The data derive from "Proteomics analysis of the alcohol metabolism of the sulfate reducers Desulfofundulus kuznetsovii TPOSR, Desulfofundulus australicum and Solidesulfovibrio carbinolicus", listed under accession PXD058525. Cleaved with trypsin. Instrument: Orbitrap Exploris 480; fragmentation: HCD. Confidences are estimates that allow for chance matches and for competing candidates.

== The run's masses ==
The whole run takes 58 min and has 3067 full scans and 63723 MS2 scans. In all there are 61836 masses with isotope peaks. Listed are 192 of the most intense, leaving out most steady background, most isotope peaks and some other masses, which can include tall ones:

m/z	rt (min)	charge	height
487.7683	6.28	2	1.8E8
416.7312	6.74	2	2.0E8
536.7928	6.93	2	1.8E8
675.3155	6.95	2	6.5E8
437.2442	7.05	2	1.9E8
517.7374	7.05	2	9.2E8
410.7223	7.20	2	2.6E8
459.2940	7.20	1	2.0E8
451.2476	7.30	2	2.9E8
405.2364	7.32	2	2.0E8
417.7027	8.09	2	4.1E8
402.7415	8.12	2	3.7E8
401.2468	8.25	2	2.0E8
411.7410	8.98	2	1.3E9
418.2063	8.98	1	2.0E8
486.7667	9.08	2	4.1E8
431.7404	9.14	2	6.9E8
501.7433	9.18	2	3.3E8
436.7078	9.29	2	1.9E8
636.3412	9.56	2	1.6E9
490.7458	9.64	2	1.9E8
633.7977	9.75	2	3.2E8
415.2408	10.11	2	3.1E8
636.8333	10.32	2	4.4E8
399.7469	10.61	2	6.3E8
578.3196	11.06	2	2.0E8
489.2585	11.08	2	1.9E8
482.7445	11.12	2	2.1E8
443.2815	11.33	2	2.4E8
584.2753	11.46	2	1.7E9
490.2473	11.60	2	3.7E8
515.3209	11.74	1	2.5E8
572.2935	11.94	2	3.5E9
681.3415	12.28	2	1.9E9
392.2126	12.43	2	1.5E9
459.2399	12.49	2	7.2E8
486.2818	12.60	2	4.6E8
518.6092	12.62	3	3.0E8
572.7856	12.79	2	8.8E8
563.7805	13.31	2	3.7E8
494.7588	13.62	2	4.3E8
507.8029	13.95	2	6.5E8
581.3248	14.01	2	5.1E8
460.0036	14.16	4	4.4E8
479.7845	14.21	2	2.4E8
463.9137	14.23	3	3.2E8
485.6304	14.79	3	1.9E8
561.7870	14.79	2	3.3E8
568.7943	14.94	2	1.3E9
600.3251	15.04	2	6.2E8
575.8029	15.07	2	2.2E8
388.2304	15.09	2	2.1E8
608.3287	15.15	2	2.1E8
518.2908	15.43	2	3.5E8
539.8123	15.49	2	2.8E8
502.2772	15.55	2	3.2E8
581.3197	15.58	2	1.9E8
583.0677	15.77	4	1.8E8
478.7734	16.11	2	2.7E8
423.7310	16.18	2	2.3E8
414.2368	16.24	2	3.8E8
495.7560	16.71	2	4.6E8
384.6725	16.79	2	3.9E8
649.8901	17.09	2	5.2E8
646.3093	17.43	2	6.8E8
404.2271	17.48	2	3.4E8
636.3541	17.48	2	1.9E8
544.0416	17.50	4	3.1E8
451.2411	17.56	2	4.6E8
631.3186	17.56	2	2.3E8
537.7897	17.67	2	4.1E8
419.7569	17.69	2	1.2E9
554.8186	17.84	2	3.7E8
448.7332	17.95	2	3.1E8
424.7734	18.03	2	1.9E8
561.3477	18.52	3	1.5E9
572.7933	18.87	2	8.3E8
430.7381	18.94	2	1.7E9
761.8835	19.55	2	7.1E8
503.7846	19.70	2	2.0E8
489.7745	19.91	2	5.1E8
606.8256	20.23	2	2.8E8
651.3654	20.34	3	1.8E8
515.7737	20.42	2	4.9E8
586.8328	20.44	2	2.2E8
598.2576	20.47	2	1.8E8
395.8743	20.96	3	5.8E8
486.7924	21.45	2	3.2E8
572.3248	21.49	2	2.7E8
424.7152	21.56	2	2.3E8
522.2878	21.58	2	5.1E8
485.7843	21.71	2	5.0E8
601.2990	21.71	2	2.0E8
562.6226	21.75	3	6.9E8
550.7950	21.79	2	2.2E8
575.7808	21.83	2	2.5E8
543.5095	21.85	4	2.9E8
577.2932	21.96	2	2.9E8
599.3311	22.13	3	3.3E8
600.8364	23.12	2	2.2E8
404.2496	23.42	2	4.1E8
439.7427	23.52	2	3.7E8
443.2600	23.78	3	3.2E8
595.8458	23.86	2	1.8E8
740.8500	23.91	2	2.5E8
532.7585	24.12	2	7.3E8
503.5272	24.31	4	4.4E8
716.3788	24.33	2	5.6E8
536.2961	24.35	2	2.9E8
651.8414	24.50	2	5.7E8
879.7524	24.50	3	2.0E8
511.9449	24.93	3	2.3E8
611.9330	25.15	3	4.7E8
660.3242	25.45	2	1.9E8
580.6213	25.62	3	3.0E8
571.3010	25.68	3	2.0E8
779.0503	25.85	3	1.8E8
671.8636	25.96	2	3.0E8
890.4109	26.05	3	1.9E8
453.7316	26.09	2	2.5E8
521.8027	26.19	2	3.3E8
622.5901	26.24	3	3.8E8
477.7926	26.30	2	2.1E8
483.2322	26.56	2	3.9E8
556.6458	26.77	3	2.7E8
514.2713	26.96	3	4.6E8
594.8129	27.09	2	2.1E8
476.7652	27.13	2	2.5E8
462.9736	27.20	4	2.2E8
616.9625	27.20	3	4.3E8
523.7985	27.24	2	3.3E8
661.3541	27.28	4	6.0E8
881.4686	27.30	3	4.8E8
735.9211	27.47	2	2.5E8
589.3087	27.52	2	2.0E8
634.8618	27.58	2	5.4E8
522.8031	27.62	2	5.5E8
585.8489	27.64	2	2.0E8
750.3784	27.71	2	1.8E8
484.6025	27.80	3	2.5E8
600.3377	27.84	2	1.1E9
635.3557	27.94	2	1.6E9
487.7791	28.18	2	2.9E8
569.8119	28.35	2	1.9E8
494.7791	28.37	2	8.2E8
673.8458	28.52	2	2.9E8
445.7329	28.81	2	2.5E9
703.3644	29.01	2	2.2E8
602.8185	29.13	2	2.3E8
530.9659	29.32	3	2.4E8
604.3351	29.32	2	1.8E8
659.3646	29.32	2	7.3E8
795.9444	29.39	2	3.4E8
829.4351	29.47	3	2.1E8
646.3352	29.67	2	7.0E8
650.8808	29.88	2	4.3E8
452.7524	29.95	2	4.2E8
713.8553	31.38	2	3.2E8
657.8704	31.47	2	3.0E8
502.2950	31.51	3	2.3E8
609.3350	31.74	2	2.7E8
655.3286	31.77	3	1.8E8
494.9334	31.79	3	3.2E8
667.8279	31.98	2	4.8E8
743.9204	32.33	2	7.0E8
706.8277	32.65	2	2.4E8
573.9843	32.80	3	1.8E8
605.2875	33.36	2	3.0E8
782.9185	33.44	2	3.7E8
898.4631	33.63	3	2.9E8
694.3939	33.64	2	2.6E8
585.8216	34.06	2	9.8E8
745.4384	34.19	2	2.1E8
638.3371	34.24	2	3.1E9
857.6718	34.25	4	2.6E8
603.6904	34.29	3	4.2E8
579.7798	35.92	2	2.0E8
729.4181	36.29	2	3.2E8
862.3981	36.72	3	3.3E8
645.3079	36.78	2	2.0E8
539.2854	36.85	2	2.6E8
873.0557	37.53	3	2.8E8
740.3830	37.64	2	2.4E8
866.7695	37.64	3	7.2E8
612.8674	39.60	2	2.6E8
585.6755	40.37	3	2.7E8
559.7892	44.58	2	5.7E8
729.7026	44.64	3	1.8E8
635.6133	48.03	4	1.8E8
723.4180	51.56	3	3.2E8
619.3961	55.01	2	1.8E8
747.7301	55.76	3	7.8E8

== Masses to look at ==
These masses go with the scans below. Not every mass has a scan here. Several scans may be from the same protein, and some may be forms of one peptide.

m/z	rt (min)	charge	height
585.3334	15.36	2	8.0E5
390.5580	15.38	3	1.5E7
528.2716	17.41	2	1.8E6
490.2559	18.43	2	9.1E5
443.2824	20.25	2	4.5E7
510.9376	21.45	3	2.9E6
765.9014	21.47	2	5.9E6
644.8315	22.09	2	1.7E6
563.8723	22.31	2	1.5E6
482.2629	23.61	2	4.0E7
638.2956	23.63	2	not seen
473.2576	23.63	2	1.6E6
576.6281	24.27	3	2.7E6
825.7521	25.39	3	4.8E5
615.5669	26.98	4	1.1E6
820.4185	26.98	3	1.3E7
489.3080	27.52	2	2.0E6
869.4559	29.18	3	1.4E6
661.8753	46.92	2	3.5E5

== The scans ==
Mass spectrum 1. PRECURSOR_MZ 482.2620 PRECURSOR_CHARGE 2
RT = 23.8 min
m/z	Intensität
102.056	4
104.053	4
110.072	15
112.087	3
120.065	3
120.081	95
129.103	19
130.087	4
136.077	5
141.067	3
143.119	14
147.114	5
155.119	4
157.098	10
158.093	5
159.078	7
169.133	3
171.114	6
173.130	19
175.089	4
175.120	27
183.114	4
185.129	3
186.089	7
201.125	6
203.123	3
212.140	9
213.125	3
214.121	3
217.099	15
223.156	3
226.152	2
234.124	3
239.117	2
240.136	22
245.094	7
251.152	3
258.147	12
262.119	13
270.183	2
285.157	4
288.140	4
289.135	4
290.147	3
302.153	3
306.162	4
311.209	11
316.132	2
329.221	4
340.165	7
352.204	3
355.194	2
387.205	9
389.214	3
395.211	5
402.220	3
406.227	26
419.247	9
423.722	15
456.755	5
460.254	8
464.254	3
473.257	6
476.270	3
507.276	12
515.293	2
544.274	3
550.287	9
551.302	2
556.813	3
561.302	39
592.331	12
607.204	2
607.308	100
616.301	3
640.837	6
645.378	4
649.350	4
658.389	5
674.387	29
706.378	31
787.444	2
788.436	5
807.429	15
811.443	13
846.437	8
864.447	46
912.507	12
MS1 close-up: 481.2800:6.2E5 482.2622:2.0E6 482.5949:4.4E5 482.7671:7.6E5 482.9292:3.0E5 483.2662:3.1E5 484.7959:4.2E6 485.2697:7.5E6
Peak labels:
175.120: y1+
306.162: y2+
419.247: y3+
550.287: y4+
607.308: y5+
706.378: y6+
807.429: y7+
864.447: y8+
157.098: b2+
258.147: b3+
158.093: y1-NH3+
289.135: y2-NH3+
402.220: y3-NH3+
395.211: y7-H2O++
846.437: y8-H2O+
423.722: y8-H2O++
240.136: b3-H2O+
129.103: a2+
473.257: p-H2O++
288.140: int. VGM
302.153: int. GMI
104.053: M immonium
112.087: R-NH3 immonium
Interpretation: VGTVGMIMR - 0.99
Source protein: Lon protease (lon, A0A4P6HPL7, Solidesulfovibrio carbinolicus)

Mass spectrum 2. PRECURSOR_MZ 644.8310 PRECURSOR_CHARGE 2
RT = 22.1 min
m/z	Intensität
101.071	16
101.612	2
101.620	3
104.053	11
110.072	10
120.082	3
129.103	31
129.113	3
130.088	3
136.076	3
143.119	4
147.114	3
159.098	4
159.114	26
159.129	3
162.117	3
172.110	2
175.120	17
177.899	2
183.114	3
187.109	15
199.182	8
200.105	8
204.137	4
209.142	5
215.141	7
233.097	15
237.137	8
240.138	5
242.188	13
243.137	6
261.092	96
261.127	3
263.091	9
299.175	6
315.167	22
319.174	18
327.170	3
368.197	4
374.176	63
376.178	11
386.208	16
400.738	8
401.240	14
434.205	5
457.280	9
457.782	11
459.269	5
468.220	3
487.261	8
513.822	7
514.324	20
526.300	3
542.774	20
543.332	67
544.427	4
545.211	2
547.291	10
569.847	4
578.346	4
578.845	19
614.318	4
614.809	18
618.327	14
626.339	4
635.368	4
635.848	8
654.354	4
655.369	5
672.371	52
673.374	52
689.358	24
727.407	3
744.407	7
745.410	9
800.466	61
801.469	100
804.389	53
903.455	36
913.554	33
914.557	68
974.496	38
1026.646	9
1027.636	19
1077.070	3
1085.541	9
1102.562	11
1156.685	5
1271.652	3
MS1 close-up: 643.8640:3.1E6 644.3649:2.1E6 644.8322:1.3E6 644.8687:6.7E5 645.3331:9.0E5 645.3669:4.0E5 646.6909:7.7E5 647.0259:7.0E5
Peak labels:
175.120: y1+
319.174: y3+
434.205: y4+
547.291: y5+
618.327: y6+
689.358: y7+
804.389: y8+
903.455: y9+
974.496: y10+
1102.562: y11+
187.109: b2+
315.167: b3+
386.208: b4+
1085.541: y11-NH3+
542.774: y11-H2O++
368.197: b4-H2O+
159.114: a2+
299.175: int. VQA
101.071: Q immonium
129.113: R immonium
Interpretation: SVQAVDAALN(deam)GSR - 0.99
Source protein: Lon protease (lon, A0A4P6HPL7, Solidesulfovibrio carbinolicus)

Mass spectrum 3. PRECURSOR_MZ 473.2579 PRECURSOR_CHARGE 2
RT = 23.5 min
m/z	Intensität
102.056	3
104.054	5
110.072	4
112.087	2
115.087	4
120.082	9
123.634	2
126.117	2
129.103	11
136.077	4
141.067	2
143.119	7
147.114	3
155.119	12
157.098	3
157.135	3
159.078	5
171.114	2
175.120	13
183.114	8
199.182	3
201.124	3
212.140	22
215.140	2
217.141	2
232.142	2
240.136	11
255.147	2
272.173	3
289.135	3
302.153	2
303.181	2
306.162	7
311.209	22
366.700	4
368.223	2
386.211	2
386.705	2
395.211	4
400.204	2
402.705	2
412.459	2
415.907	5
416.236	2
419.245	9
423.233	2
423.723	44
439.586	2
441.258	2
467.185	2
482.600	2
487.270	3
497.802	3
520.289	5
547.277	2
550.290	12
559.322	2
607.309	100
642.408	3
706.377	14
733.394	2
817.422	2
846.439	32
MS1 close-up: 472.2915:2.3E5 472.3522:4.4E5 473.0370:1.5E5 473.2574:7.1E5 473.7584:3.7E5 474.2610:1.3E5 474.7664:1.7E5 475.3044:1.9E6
Against scan 1, the neutral mass is about 18.01 Da lighter. Recurring here: that scan's b2+, y1+, y2+, y3+, y4+, y5+ and y6+. Moved by the same mass: scan 1's b3+ to 240.136, y8+ to 846.439.
Peak labels:
175.120: y1+
306.162: y2+
419.245: y3+
550.290: y4+
607.309: y5+
706.377: y6+
395.211: y7++
846.439: y8+
423.723: y8++
157.098: b2+
240.136: b3+
289.135: y2-NH3+
129.103: a2+
212.140: a3+
141.067: int. GT(-h2o)
155.119: int. T(-h2o)V-CO
183.114: int. T(-h2o)V
302.153: int. GMI
104.054: M immonium
112.087: R-NH3 immonium
Interpretation: VGT(-h2o)VGMIMR - 0.90
Source protein: Lon protease (lon, A0A4P6HPL7, Solidesulfovibrio carbinolicus)

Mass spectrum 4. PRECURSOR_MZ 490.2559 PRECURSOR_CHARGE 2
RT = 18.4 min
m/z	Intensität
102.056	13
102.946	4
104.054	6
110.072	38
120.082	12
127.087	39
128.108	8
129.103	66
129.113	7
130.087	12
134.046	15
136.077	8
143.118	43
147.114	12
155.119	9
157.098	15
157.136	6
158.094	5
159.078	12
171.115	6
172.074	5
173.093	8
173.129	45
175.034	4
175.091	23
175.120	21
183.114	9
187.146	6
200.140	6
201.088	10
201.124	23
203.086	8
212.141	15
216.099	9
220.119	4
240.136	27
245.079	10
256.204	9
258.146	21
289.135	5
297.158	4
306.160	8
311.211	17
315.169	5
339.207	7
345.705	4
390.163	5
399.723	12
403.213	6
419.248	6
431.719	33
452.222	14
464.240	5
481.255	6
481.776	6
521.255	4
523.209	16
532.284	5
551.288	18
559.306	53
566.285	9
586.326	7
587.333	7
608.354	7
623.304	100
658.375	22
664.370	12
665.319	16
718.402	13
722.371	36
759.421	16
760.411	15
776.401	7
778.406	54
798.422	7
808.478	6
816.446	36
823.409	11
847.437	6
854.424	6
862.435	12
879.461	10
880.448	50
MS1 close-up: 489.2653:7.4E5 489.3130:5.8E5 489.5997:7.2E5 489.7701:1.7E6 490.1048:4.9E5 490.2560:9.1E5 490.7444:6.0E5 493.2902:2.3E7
Compared with scan 1, the neutral mass is about 15.99 Da heavier. The peaks in common include that scan's b2+, b3+, y1+, y2+ and y3+. Moved by the same mass: scan 1's y4+ to 566.285, y5+ to 623.304, y6+ to 722.371, y7+ to 823.409, y8+ to 880.448.
Peak labels:
175.120: y1+
306.160: y2+
419.248: y3+
566.285: y4+
623.304: y5+
722.371: y6+
823.409: y7+
880.448: y8+
157.098: b2+
258.146: b3+
158.094: y1-NH3+
289.135: y2-NH3+
559.306: y5-CH4SO+
658.375: y6-CH4SO+
759.421: y7-CH4SO+
403.213: y7-H2O++
816.446: y8-CH4SO+
862.435: y8-H2O+
431.719: y8-H2O++
240.136: b3-H2O+
339.207: b4-H2O+
129.103: a2+
481.255: p-H2O++
315.169: int. GTVG
104.054: M immonium
129.113: R immonium
Interpretation: VGTVGM(ox)IMR - 0.90
Source protein: Lon protease (lon, A0A4P6HPL7, Solidesulfovibrio carbinolicus)

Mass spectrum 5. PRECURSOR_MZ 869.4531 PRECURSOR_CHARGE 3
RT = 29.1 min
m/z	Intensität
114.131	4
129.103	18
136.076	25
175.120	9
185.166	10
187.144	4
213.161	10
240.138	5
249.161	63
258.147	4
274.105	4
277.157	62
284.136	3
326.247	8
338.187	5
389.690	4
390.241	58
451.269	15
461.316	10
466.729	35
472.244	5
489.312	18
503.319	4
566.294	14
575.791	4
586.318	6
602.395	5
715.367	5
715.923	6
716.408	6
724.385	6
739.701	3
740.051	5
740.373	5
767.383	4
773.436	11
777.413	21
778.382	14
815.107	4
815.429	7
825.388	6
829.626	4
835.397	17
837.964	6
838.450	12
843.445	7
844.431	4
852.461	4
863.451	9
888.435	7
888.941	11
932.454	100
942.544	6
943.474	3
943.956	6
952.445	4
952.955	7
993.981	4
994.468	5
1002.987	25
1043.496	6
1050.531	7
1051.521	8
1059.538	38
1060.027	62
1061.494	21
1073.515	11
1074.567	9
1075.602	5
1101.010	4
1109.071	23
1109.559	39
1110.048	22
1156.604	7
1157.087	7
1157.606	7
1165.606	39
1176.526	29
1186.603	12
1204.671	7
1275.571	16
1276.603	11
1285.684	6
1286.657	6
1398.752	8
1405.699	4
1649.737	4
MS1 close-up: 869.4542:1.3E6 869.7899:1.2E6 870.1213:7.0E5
Peak labels:
175.120: y1+
338.187: y2+
451.269: y3+
566.294: y4+
778.382: y6+
389.690: y6++
835.397: y7+
932.454: y8+
466.729: y8++
1061.494: y9+
1176.526: y10+
888.435: y15++
1002.987: y17++
1059.538: y18++
1109.071: y19++
1165.606: y20++
815.107: y21+++
277.157: b2+
390.241: b3+
489.312: b4+
602.395: b5+
715.923: b12++
773.436: b13++
837.964: b14++
1043.496: y9-H2O+
943.956: y16-NH3++
993.981: y17-H2O++
994.468: y17-NH3++
1050.531: y18-H2O++
1156.604: y20-H2O++
1157.087: y20-NH3++
249.161: a2+
461.316: a4+
863.451: p-H2O+++
185.166: int. LV-CO
213.161: int. LV
240.138: int. EK-H2O
258.147: int. EK
326.247: int. ILV
472.244: int. DEKV
136.076: Y immonium
888.941: y15++ isotope
Interpretation: YILVLTQKDEKVDEPGPDDLYR - 0.99
Source protein: Lon protease (lon, A0A4P6HPL7, Solidesulfovibrio carbinolicus)

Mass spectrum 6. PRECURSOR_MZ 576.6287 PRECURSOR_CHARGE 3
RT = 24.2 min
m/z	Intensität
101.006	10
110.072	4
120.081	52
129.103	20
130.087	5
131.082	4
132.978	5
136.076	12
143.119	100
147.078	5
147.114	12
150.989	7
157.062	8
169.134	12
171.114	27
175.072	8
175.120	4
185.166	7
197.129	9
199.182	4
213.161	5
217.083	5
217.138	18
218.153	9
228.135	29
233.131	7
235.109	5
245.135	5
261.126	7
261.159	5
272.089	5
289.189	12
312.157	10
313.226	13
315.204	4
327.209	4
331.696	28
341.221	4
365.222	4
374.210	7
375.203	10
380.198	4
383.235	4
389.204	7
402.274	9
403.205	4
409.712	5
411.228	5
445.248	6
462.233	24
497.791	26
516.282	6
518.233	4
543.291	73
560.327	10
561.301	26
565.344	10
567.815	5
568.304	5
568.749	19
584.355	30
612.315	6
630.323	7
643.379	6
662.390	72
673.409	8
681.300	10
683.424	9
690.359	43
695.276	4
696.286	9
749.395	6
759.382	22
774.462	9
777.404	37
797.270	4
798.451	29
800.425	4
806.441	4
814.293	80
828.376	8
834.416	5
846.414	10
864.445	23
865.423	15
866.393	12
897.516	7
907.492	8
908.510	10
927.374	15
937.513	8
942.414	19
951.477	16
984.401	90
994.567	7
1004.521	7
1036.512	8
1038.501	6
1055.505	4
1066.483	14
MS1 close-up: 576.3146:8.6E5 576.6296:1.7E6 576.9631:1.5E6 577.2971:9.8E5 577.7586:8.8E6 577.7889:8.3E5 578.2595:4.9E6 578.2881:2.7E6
Peak labels:
147.114: y1+
218.153: y2+
289.189: y3+
402.274: y4+
565.344: y5+
662.390: y6+
331.696: y6++
864.445: y8+
951.477: y9+
1038.501: y10+
327.209: b3+
543.291: b5+
690.359: b6+
777.404: b7+
389.204: b7++
1066.483: b10+
129.103: y1-H2O+
130.087: y1-NH3+
411.228: b4-NH3+
759.382: b7-H2O+
380.198: b7-H2O++
846.414: b8-H2O+
749.395: a7+
374.210: int. PYL
445.248: int. PYLA
516.282: int. PYLAA
120.081: F immonium
136.076: Y immonium
Interpretation: ARVTDFSSSDPYLAAK - 0.99
Source protein: Lon protease (lon, A0A4P6HPL7, Solidesulfovibrio carbinolicus)

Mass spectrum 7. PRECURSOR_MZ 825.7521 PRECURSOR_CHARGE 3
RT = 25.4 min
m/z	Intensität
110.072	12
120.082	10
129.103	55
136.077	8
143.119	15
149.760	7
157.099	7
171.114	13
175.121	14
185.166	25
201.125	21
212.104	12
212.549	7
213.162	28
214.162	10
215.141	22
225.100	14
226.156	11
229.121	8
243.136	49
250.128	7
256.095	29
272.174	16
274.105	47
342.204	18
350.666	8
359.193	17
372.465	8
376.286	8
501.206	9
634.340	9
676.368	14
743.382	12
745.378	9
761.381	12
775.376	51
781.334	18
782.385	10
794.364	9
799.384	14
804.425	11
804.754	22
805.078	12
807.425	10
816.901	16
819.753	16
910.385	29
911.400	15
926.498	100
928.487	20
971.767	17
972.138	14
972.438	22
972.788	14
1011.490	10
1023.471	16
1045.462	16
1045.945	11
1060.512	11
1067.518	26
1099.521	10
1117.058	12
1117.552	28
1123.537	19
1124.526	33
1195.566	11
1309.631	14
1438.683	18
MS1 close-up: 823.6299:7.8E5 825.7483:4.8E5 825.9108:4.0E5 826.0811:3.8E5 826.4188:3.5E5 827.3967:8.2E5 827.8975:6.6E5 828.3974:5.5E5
Peak labels:
175.121: y1+
781.334: y6+
910.385: y7+
1023.471: y8+
1124.526: y9+
1195.566: y10+
775.376: y13++
1067.518: y18++
1117.058: y19++
243.136: b2+
342.204: b3+
926.498: b8+
676.368: b12++
1060.512: y9-CH4SO+
215.141: a2+
819.753: p-H2O+++
1117.552: y19++ isotope
Interpretation: IEVLAERDPKEATLEQEAM(ox)MR - 0.50 or IEVLAERDPKEATLEQEAMM(ox)R - 0.40
The doubt is over which residue is modified.
Source protein: Lon protease (lon, A0A4P6HPL7, Solidesulfovibrio carbinolicus)

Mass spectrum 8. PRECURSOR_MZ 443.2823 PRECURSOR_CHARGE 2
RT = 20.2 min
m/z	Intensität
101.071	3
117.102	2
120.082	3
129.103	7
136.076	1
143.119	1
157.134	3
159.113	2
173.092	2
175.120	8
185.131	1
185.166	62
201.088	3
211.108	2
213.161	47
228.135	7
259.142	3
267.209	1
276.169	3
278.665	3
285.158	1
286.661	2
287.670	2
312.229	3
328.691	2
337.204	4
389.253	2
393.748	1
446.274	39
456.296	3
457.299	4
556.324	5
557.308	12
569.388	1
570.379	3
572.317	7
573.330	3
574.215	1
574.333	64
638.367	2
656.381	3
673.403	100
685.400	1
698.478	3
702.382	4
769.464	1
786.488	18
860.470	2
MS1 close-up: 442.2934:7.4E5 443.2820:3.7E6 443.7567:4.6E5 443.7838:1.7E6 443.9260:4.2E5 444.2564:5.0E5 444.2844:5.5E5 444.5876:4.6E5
Peak labels:
175.120: y1+
276.169: y2+
389.253: y3+
446.274: y4+
574.333: y5+
287.670: y5++
673.403: y6+
337.204: y6++
786.488: y7+
393.748: y7++
213.161: b2+
312.229: b3+
259.142: y2-NH3+
556.324: y5-H2O+
557.308: y5-NH3+
278.665: y5-H2O++
656.381: y6-NH3+
328.691: y6-NH3++
769.464: y7-NH3+
185.166: a2+
228.135: int. VQ
285.158: int. VQG
101.071: Q immonium
Interpretation: VLVQGLTR - 0.99
Source protein: Lon protease (lon, A0A4P6HPL7, Solidesulfovibrio carbinolicus)

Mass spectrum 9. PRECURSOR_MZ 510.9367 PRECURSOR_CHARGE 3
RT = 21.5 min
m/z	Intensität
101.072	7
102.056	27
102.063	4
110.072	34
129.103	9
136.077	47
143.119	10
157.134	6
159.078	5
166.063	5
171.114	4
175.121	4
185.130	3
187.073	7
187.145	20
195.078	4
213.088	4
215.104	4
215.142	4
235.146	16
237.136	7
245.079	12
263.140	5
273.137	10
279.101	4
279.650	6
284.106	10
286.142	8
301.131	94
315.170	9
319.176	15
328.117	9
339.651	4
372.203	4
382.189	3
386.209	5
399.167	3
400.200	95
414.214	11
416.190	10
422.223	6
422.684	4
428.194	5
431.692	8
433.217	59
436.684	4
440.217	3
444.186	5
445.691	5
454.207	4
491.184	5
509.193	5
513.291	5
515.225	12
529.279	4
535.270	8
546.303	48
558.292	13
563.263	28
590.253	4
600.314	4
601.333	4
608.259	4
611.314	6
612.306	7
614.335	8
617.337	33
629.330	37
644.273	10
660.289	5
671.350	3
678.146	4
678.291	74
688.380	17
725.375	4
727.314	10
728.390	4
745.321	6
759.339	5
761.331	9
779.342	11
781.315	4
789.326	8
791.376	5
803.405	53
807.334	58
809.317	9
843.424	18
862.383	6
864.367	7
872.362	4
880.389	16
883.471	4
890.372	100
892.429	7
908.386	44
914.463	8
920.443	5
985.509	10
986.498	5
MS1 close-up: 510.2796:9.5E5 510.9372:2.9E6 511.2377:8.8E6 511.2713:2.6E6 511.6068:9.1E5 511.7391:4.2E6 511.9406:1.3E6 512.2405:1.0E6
Peak labels:
175.121: y1+
319.176: y3+
433.217: y4+
546.303: y5+
617.337: y6+
688.380: y7+
803.405: y8+
558.292: b5+
279.650: b5++
629.330: b6+
315.170: b6++
728.390: b7+
843.424: b8+
422.223: b8++
914.463: b9+
985.509: b10+
416.190: y4-NH3+
529.279: y5-NH3+
600.314: y6-NH3+
671.350: y7-NH3+
611.314: b6-H2O+
612.306: b6-NH3+
601.333: a6+
286.142: int. AVD
386.209: int. SVQA
101.072: Q immonium
Interpretation: DKSVQAVDAALNGSR - 0.99
Source protein: Lon protease (lon, A0A4P6HPL7, Solidesulfovibrio carbinolicus)

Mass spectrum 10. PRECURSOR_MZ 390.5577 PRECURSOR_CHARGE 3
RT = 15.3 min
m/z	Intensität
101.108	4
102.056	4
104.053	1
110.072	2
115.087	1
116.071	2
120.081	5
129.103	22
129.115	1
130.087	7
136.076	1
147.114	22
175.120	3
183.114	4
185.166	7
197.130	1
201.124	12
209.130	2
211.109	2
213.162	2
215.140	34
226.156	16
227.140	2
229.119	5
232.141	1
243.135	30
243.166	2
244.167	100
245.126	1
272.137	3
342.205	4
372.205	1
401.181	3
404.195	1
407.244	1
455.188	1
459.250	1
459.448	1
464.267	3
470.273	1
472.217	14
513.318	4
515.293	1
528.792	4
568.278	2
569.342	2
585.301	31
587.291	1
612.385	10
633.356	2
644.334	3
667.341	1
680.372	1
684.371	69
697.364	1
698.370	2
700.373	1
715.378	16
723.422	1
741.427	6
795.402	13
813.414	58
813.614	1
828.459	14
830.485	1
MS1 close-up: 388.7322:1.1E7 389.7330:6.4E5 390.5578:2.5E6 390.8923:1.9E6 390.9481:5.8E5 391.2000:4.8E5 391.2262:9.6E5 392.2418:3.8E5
Peak labels:
147.114: y1+
244.167: y2+
515.293: y4+
644.334: y5+
715.378: y6+
828.459: y7+
464.267: y8++
528.792: y9++
243.135: b2+
342.205: b3+
129.103: y1-H2O+
130.087: y1-NH3+
226.156: y2-H2O+
227.140: y2-NH3+
697.364: y6-H2O+
215.140: a2+
185.166: int. VL-CO
201.124: int. EV-CO
211.109: int. EV-H2O
213.162: int. VL
229.119: int. EV
272.137: int. RD
401.181: int. ERD
470.273: int. LAER
472.217: int. AERD
101.108: K immonium
102.056: E immonium
129.115: R immonium
Interpretation: IEVLAERDPK - 0.99
Source protein: Lon protease (lon, A0A4P6HPL7, Solidesulfovibrio carbinolicus)

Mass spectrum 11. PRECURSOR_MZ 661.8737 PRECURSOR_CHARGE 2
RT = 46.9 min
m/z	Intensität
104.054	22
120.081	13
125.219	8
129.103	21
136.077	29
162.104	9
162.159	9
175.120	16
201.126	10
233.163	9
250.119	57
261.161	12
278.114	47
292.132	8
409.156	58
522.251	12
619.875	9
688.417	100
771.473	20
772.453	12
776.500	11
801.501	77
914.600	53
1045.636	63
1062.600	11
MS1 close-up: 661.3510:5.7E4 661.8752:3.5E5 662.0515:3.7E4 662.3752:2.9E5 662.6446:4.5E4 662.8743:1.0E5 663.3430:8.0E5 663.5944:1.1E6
Peak labels:
175.120: y1+
688.417: y6+
801.501: y7+
1045.636: y9+
278.114: b2+
409.156: b3+
250.119: a2+
261.161: int. LF
104.054: M immonium
120.081: F immonium
136.077: Y immonium
Interpretation: NYMILPLFVGR - 0.99
Source protein: Lon protease (lon, A0A4P6HPL7, Solidesulfovibrio carbinolicus)

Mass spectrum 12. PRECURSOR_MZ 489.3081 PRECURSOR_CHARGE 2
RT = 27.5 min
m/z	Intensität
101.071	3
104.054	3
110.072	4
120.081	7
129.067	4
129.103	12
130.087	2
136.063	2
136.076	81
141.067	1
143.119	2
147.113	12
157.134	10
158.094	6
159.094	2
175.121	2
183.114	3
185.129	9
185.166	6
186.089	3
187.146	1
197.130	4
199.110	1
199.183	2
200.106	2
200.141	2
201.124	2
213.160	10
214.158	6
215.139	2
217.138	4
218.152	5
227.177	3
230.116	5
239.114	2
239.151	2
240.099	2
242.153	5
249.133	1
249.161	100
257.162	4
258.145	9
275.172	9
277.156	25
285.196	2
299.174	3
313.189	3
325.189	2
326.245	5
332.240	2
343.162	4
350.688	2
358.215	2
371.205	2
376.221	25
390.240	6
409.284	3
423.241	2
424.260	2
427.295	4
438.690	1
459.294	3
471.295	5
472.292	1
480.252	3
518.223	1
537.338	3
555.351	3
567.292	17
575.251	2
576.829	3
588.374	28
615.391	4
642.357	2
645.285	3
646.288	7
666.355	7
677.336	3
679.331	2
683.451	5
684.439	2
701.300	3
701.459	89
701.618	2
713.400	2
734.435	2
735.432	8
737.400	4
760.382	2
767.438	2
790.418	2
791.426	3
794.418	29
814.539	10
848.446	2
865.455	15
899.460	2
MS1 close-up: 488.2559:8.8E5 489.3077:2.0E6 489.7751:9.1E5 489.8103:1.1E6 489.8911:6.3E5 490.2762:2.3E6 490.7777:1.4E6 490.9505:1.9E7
Peak labels:
147.113: y1+
275.172: y2+
376.221: y3+
588.374: y5+
701.459: y6+
814.539: y7+
277.156: b2+
390.240: b3+
129.103: y1-H2O+
130.087: y1-NH3+
257.162: y2-H2O+
258.145: y2-NH3+
683.451: y6-H2O+
684.439: y6-NH3+
471.295: b4-H2O+
249.161: a2+
185.166: int. LV-CO
187.146: int. LT-CO
197.130: int. LT-H2O
199.183: int. IL-CO
213.160: int. LV
215.139: int. LT
227.177: int. IL
230.116: int. TQ
326.245: int. ILV
427.295: int. LVLT
101.071: Q immonium
136.076: Y immonium
Interpretation: YILVLTQK - 0.99
Source protein: Lon protease (lon, A0A4P6HPL7, Solidesulfovibrio carbinolicus)

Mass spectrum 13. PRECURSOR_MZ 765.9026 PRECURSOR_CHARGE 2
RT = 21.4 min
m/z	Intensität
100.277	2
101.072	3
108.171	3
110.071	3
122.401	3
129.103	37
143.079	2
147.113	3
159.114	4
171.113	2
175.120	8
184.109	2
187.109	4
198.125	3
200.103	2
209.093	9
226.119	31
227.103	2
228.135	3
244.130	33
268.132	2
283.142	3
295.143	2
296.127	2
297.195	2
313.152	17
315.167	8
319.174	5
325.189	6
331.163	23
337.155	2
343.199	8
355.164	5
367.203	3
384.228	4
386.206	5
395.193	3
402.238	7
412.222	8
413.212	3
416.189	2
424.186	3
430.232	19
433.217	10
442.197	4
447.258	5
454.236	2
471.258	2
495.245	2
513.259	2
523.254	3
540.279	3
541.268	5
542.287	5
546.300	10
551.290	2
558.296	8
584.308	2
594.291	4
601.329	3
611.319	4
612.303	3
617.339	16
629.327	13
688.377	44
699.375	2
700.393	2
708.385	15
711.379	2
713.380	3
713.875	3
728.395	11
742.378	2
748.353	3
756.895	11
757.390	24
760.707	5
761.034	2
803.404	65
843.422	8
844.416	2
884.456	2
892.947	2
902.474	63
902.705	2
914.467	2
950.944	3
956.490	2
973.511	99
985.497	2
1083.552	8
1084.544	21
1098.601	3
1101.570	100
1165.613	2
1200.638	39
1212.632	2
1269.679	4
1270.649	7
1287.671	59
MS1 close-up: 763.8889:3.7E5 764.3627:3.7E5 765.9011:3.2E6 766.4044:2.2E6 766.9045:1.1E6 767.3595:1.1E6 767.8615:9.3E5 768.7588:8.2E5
The same neutral mass as scan 9, in a different charge state and at about the same time. Shared peaks include scan 9's b10+, y1+, y3+, y4+, y5+, y6+, y7+ and y8+.
Peak labels:
175.120: y1+
319.174: y3+
433.217: y4+
546.300: y5+
617.339: y6+
688.377: y7+
803.404: y8+
902.474: y9+
973.511: y10+
1101.570: y11+
551.290: y11++
1200.638: y12+
1287.671: y13+
708.385: y14++
244.130: b2+
331.163: b3+
430.232: b4+
558.296: b5+
629.327: b6+
728.395: b7+
843.422: b8+
914.467: b9+
985.497: b10+
1212.632: b12+
416.189: y4-NH3+
884.456: y9-H2O+
956.490: y10-NH3+
1083.552: y11-H2O+
1084.544: y11-NH3+
542.287: y11-H2O++
1270.649: y13-NH3+
699.375: y14-H2O++
226.119: b2-H2O+
227.103: b2-NH3+
313.152: b3-H2O+
412.222: b4-H2O+
540.279: b5-H2O+
541.268: b5-NH3+
611.319: b6-H2O+
612.303: b6-NH3+
413.212: b8-H2O++
402.238: a4+
601.329: a6+
756.895: p-H2O++
757.390: p-NH3++
159.114: int. SV-CO
171.113: int. AV
187.109: int. SV
200.103: int. QA
228.135: int. VQ
315.167: int. SVQ
386.206: int. SVQA
101.072: Q immonium
Interpretation: DKSVQAVDAALNGSR - 0.99
Source protein: Lon protease (lon, A0A4P6HPL7, Solidesulfovibrio carbinolicus)

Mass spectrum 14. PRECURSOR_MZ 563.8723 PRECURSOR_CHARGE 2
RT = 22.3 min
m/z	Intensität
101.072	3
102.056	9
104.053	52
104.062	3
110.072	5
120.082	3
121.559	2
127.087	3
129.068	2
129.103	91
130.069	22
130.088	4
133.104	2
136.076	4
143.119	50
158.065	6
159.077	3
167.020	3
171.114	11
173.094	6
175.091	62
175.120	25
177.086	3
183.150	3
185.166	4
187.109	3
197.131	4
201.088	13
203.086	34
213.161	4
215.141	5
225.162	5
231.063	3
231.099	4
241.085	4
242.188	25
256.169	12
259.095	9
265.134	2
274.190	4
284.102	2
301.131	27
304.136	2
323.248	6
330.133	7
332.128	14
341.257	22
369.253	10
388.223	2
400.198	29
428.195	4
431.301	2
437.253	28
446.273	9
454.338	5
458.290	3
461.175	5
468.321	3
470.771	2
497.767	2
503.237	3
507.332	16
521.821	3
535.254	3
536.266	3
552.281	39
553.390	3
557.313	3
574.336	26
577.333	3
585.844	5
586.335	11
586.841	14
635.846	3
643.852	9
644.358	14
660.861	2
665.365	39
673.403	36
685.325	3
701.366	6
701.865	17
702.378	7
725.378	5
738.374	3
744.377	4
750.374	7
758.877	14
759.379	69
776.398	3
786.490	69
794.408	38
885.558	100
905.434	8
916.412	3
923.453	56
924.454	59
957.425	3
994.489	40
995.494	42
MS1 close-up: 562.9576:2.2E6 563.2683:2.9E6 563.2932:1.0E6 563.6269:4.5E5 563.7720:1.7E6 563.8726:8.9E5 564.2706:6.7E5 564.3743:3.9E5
Relative to scan 8, this peptide measures about 241.18 Da heavier. Shared peaks include that scan's y1+, y4+, y5+, y6+ and y7+. Shifted by that mass: scan 8's b2+ to 454.338 (b4+ here).
Peak labels:
175.120: y1+
446.273: y4+
574.336: y5+
673.403: y6+
786.490: y7+
885.558: y8+
507.332: y9++
242.188: b2+
341.257: b3+
454.338: b4+
557.313: y5-NH3+
225.162: b2-NH3+
323.248: b3-H2O+
101.072: Q immonium
Interpretation: LKVLVQGLTR - 0.99
Source protein: Lon protease (lon, A0A4P6HPL7, Solidesulfovibrio carbinolicus)
Another precursor seems to contribute: MAEEIDYVR, charge 2, m/z 563.27; its peaks: b2+ 203.086, y2+ 274.190, b3+ 332.128, y3+ 437.253, b4+ 461.175, y4+ 552.281, y5+ 665.365, y6+ 794.408, y7+ 923.453, y8+ 994.489

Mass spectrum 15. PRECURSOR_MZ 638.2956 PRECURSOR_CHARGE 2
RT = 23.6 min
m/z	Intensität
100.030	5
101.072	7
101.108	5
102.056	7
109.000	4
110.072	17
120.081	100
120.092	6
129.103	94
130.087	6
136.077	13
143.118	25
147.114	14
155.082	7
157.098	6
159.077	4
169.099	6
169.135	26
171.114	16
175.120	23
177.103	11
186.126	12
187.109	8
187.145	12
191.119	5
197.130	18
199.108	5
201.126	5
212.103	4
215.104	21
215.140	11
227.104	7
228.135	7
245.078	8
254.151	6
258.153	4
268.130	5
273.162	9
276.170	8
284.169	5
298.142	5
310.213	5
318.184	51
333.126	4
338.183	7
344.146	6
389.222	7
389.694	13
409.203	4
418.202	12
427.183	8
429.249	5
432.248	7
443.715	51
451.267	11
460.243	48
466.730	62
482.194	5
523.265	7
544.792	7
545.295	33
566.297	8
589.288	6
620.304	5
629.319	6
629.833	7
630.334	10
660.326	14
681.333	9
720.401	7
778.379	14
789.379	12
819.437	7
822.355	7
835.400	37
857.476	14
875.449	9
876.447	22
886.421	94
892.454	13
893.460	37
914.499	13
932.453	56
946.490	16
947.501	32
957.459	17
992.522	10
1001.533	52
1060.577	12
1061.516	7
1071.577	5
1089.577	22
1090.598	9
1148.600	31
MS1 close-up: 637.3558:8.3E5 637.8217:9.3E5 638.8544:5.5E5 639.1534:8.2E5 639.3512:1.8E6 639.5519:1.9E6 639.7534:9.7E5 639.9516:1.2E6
Against scan 5, this peptide measures about 1330.76 Da lighter. Recurring here: that scan's y2+, y3+, y4+, y6+, y6++, y7+, y8+ and y8++.
Peak labels:
175.120: y1+
338.183: y2+
451.267: y3+
566.297: y4+
681.333: y5+
778.379: y6+
389.694: y6++
835.400: y7+
418.202: y7++
932.453: y8+
466.730: y8++
215.104: b2+
344.146: b3+
409.203: y7-H2O++
187.109: a2+
102.056: E immonium
136.077: Y immonium
Interpretation: VDEPGPDDLYR - 0.90
Source protein: Lon protease (lon, A0A4P6HPL7, Solidesulfovibrio carbinolicus)
Another precursor seems to contribute: GLFAPEAEPSEK, charge 2, m/z 637.82; its peaks: y1+ 147.114, b2+ 171.114, b3+ 318.184, b4+ 389.222, y4+ 460.243, y5+ 589.288, y6+ 660.326, y8+ 886.421, y9+ 957.459

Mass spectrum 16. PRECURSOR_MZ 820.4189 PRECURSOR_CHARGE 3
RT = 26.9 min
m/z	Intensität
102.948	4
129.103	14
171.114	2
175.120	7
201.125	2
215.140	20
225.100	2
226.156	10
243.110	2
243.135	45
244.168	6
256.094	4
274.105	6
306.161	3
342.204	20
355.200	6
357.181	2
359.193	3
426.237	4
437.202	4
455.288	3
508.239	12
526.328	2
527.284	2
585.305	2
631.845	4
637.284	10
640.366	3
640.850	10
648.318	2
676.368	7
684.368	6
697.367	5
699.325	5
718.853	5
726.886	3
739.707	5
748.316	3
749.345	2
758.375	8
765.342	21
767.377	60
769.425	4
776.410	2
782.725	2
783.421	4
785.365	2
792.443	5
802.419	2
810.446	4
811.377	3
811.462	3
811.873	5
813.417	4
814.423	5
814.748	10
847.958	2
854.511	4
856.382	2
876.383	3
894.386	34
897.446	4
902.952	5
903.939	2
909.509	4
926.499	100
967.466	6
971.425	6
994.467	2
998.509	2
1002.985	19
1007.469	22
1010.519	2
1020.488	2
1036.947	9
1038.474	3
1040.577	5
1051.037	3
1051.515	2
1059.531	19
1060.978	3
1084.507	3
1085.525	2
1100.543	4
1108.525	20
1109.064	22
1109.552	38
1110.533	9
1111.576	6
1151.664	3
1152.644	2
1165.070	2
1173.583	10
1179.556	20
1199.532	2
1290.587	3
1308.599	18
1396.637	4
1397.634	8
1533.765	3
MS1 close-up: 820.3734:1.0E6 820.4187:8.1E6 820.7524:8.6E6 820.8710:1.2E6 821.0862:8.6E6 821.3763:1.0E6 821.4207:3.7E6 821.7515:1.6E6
Compared with scan 10, this peptide measures about 1289.58 Da heavier. Shared peaks include scan 10's b2+ and b3+. Shifted by that mass, divided by the ion's charge: scan 10's y8++ to 1109.064 (y19++ here), y9++ to 1173.583 (y20++ here).
Peak labels:
175.120: y1+
306.161: y2+
437.202: y3+
508.239: y4+
637.284: y5+
765.342: y6+
894.386: y7+
1007.469: y8+
1108.525: y9+
1179.556: y10+
1308.599: y11+
718.853: y12++
767.377: y13++
967.466: y16++
1002.985: y17++
1059.531: y18++
1109.064: y19++
739.707: y19+++
1173.583: y20++
782.725: y20+++
243.135: b2+
342.204: b3+
455.288: b4+
526.328: b5+
926.499: b8+
640.850: b11++
676.368: b12++
726.886: b13++
847.958: b15++
748.316: y6-NH3+
876.383: y7-H2O+
1290.587: y11-H2O+
758.375: y13-H2O++
994.467: y17-NH3++
1100.543: y19-NH3++
1165.070: y20-NH3++
631.845: b11-H2O++
215.140: a2+
814.423: p-H2O+++
814.748: p-NH3+++
226.156: int. PK
355.200: int. PKE
426.237: int. PKEA
527.284: int. PKEAT
640.366: int. PKEATL
Interpretation: IEVLAERDPKEATLEQEAMMR - 0.99
Source protein: Lon protease (lon, A0A4P6HPL7, Solidesulfovibrio carbinolicus)
Another precursor seems to contribute: QNPTDIDANFEYGR, charge 2, m/z 820.37; its peaks: b2+ 243.110, y6+ 785.365, y8+ 971.425, y9+ 1084.507, y10+ 1199.532, y12+ 1397.634

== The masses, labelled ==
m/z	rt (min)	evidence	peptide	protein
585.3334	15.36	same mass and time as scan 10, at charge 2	IEVLAERDPK	lon
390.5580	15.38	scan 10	IEVLAERDPK	lon
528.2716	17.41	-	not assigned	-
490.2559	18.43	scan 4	VGTVGM(ox)IMR	lon
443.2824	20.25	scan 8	VLVQGLTR	lon
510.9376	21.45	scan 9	DKSVQAVDAALNGSR	lon
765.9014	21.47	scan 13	DKSVQAVDAALNGSR	lon
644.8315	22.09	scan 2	SVQAVDAALN(deam)GSR	lon
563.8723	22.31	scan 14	LKVLVQGLTR	lon
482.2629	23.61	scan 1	VGTVGMIMR	lon
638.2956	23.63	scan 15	VDEPGPDDLYR	lon
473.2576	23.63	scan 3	VGT(-h2o)VGMIMR	lon
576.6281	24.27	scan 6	ARVTDFSSSDPYLAAK	lon
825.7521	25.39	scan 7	IEVLAERDPKEATLEQEAM(ox)MR (site uncertain)	lon
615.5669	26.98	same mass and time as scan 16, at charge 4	IEVLAERDPKEATLEQEAMMR	lon
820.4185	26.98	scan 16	IEVLAERDPKEATLEQEAMMR	lon
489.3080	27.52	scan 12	YILVLTQK	lon
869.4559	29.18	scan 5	YILVLTQKDEKVDEPGPDDLYR	lon
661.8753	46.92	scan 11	NYMILPLFVGR	lon

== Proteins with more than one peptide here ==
- Scans 1, 2, 3, 4, 5, 6, 7, 8, 9, 10, 11, 12, 13, 14, 15 and 16: 12 peptides of Lon protease (lon, A0A4P6HPL7, Solidesulfovibrio carbinolicus). These scans cover residues 51-107 and 116-162 of its 808 residues.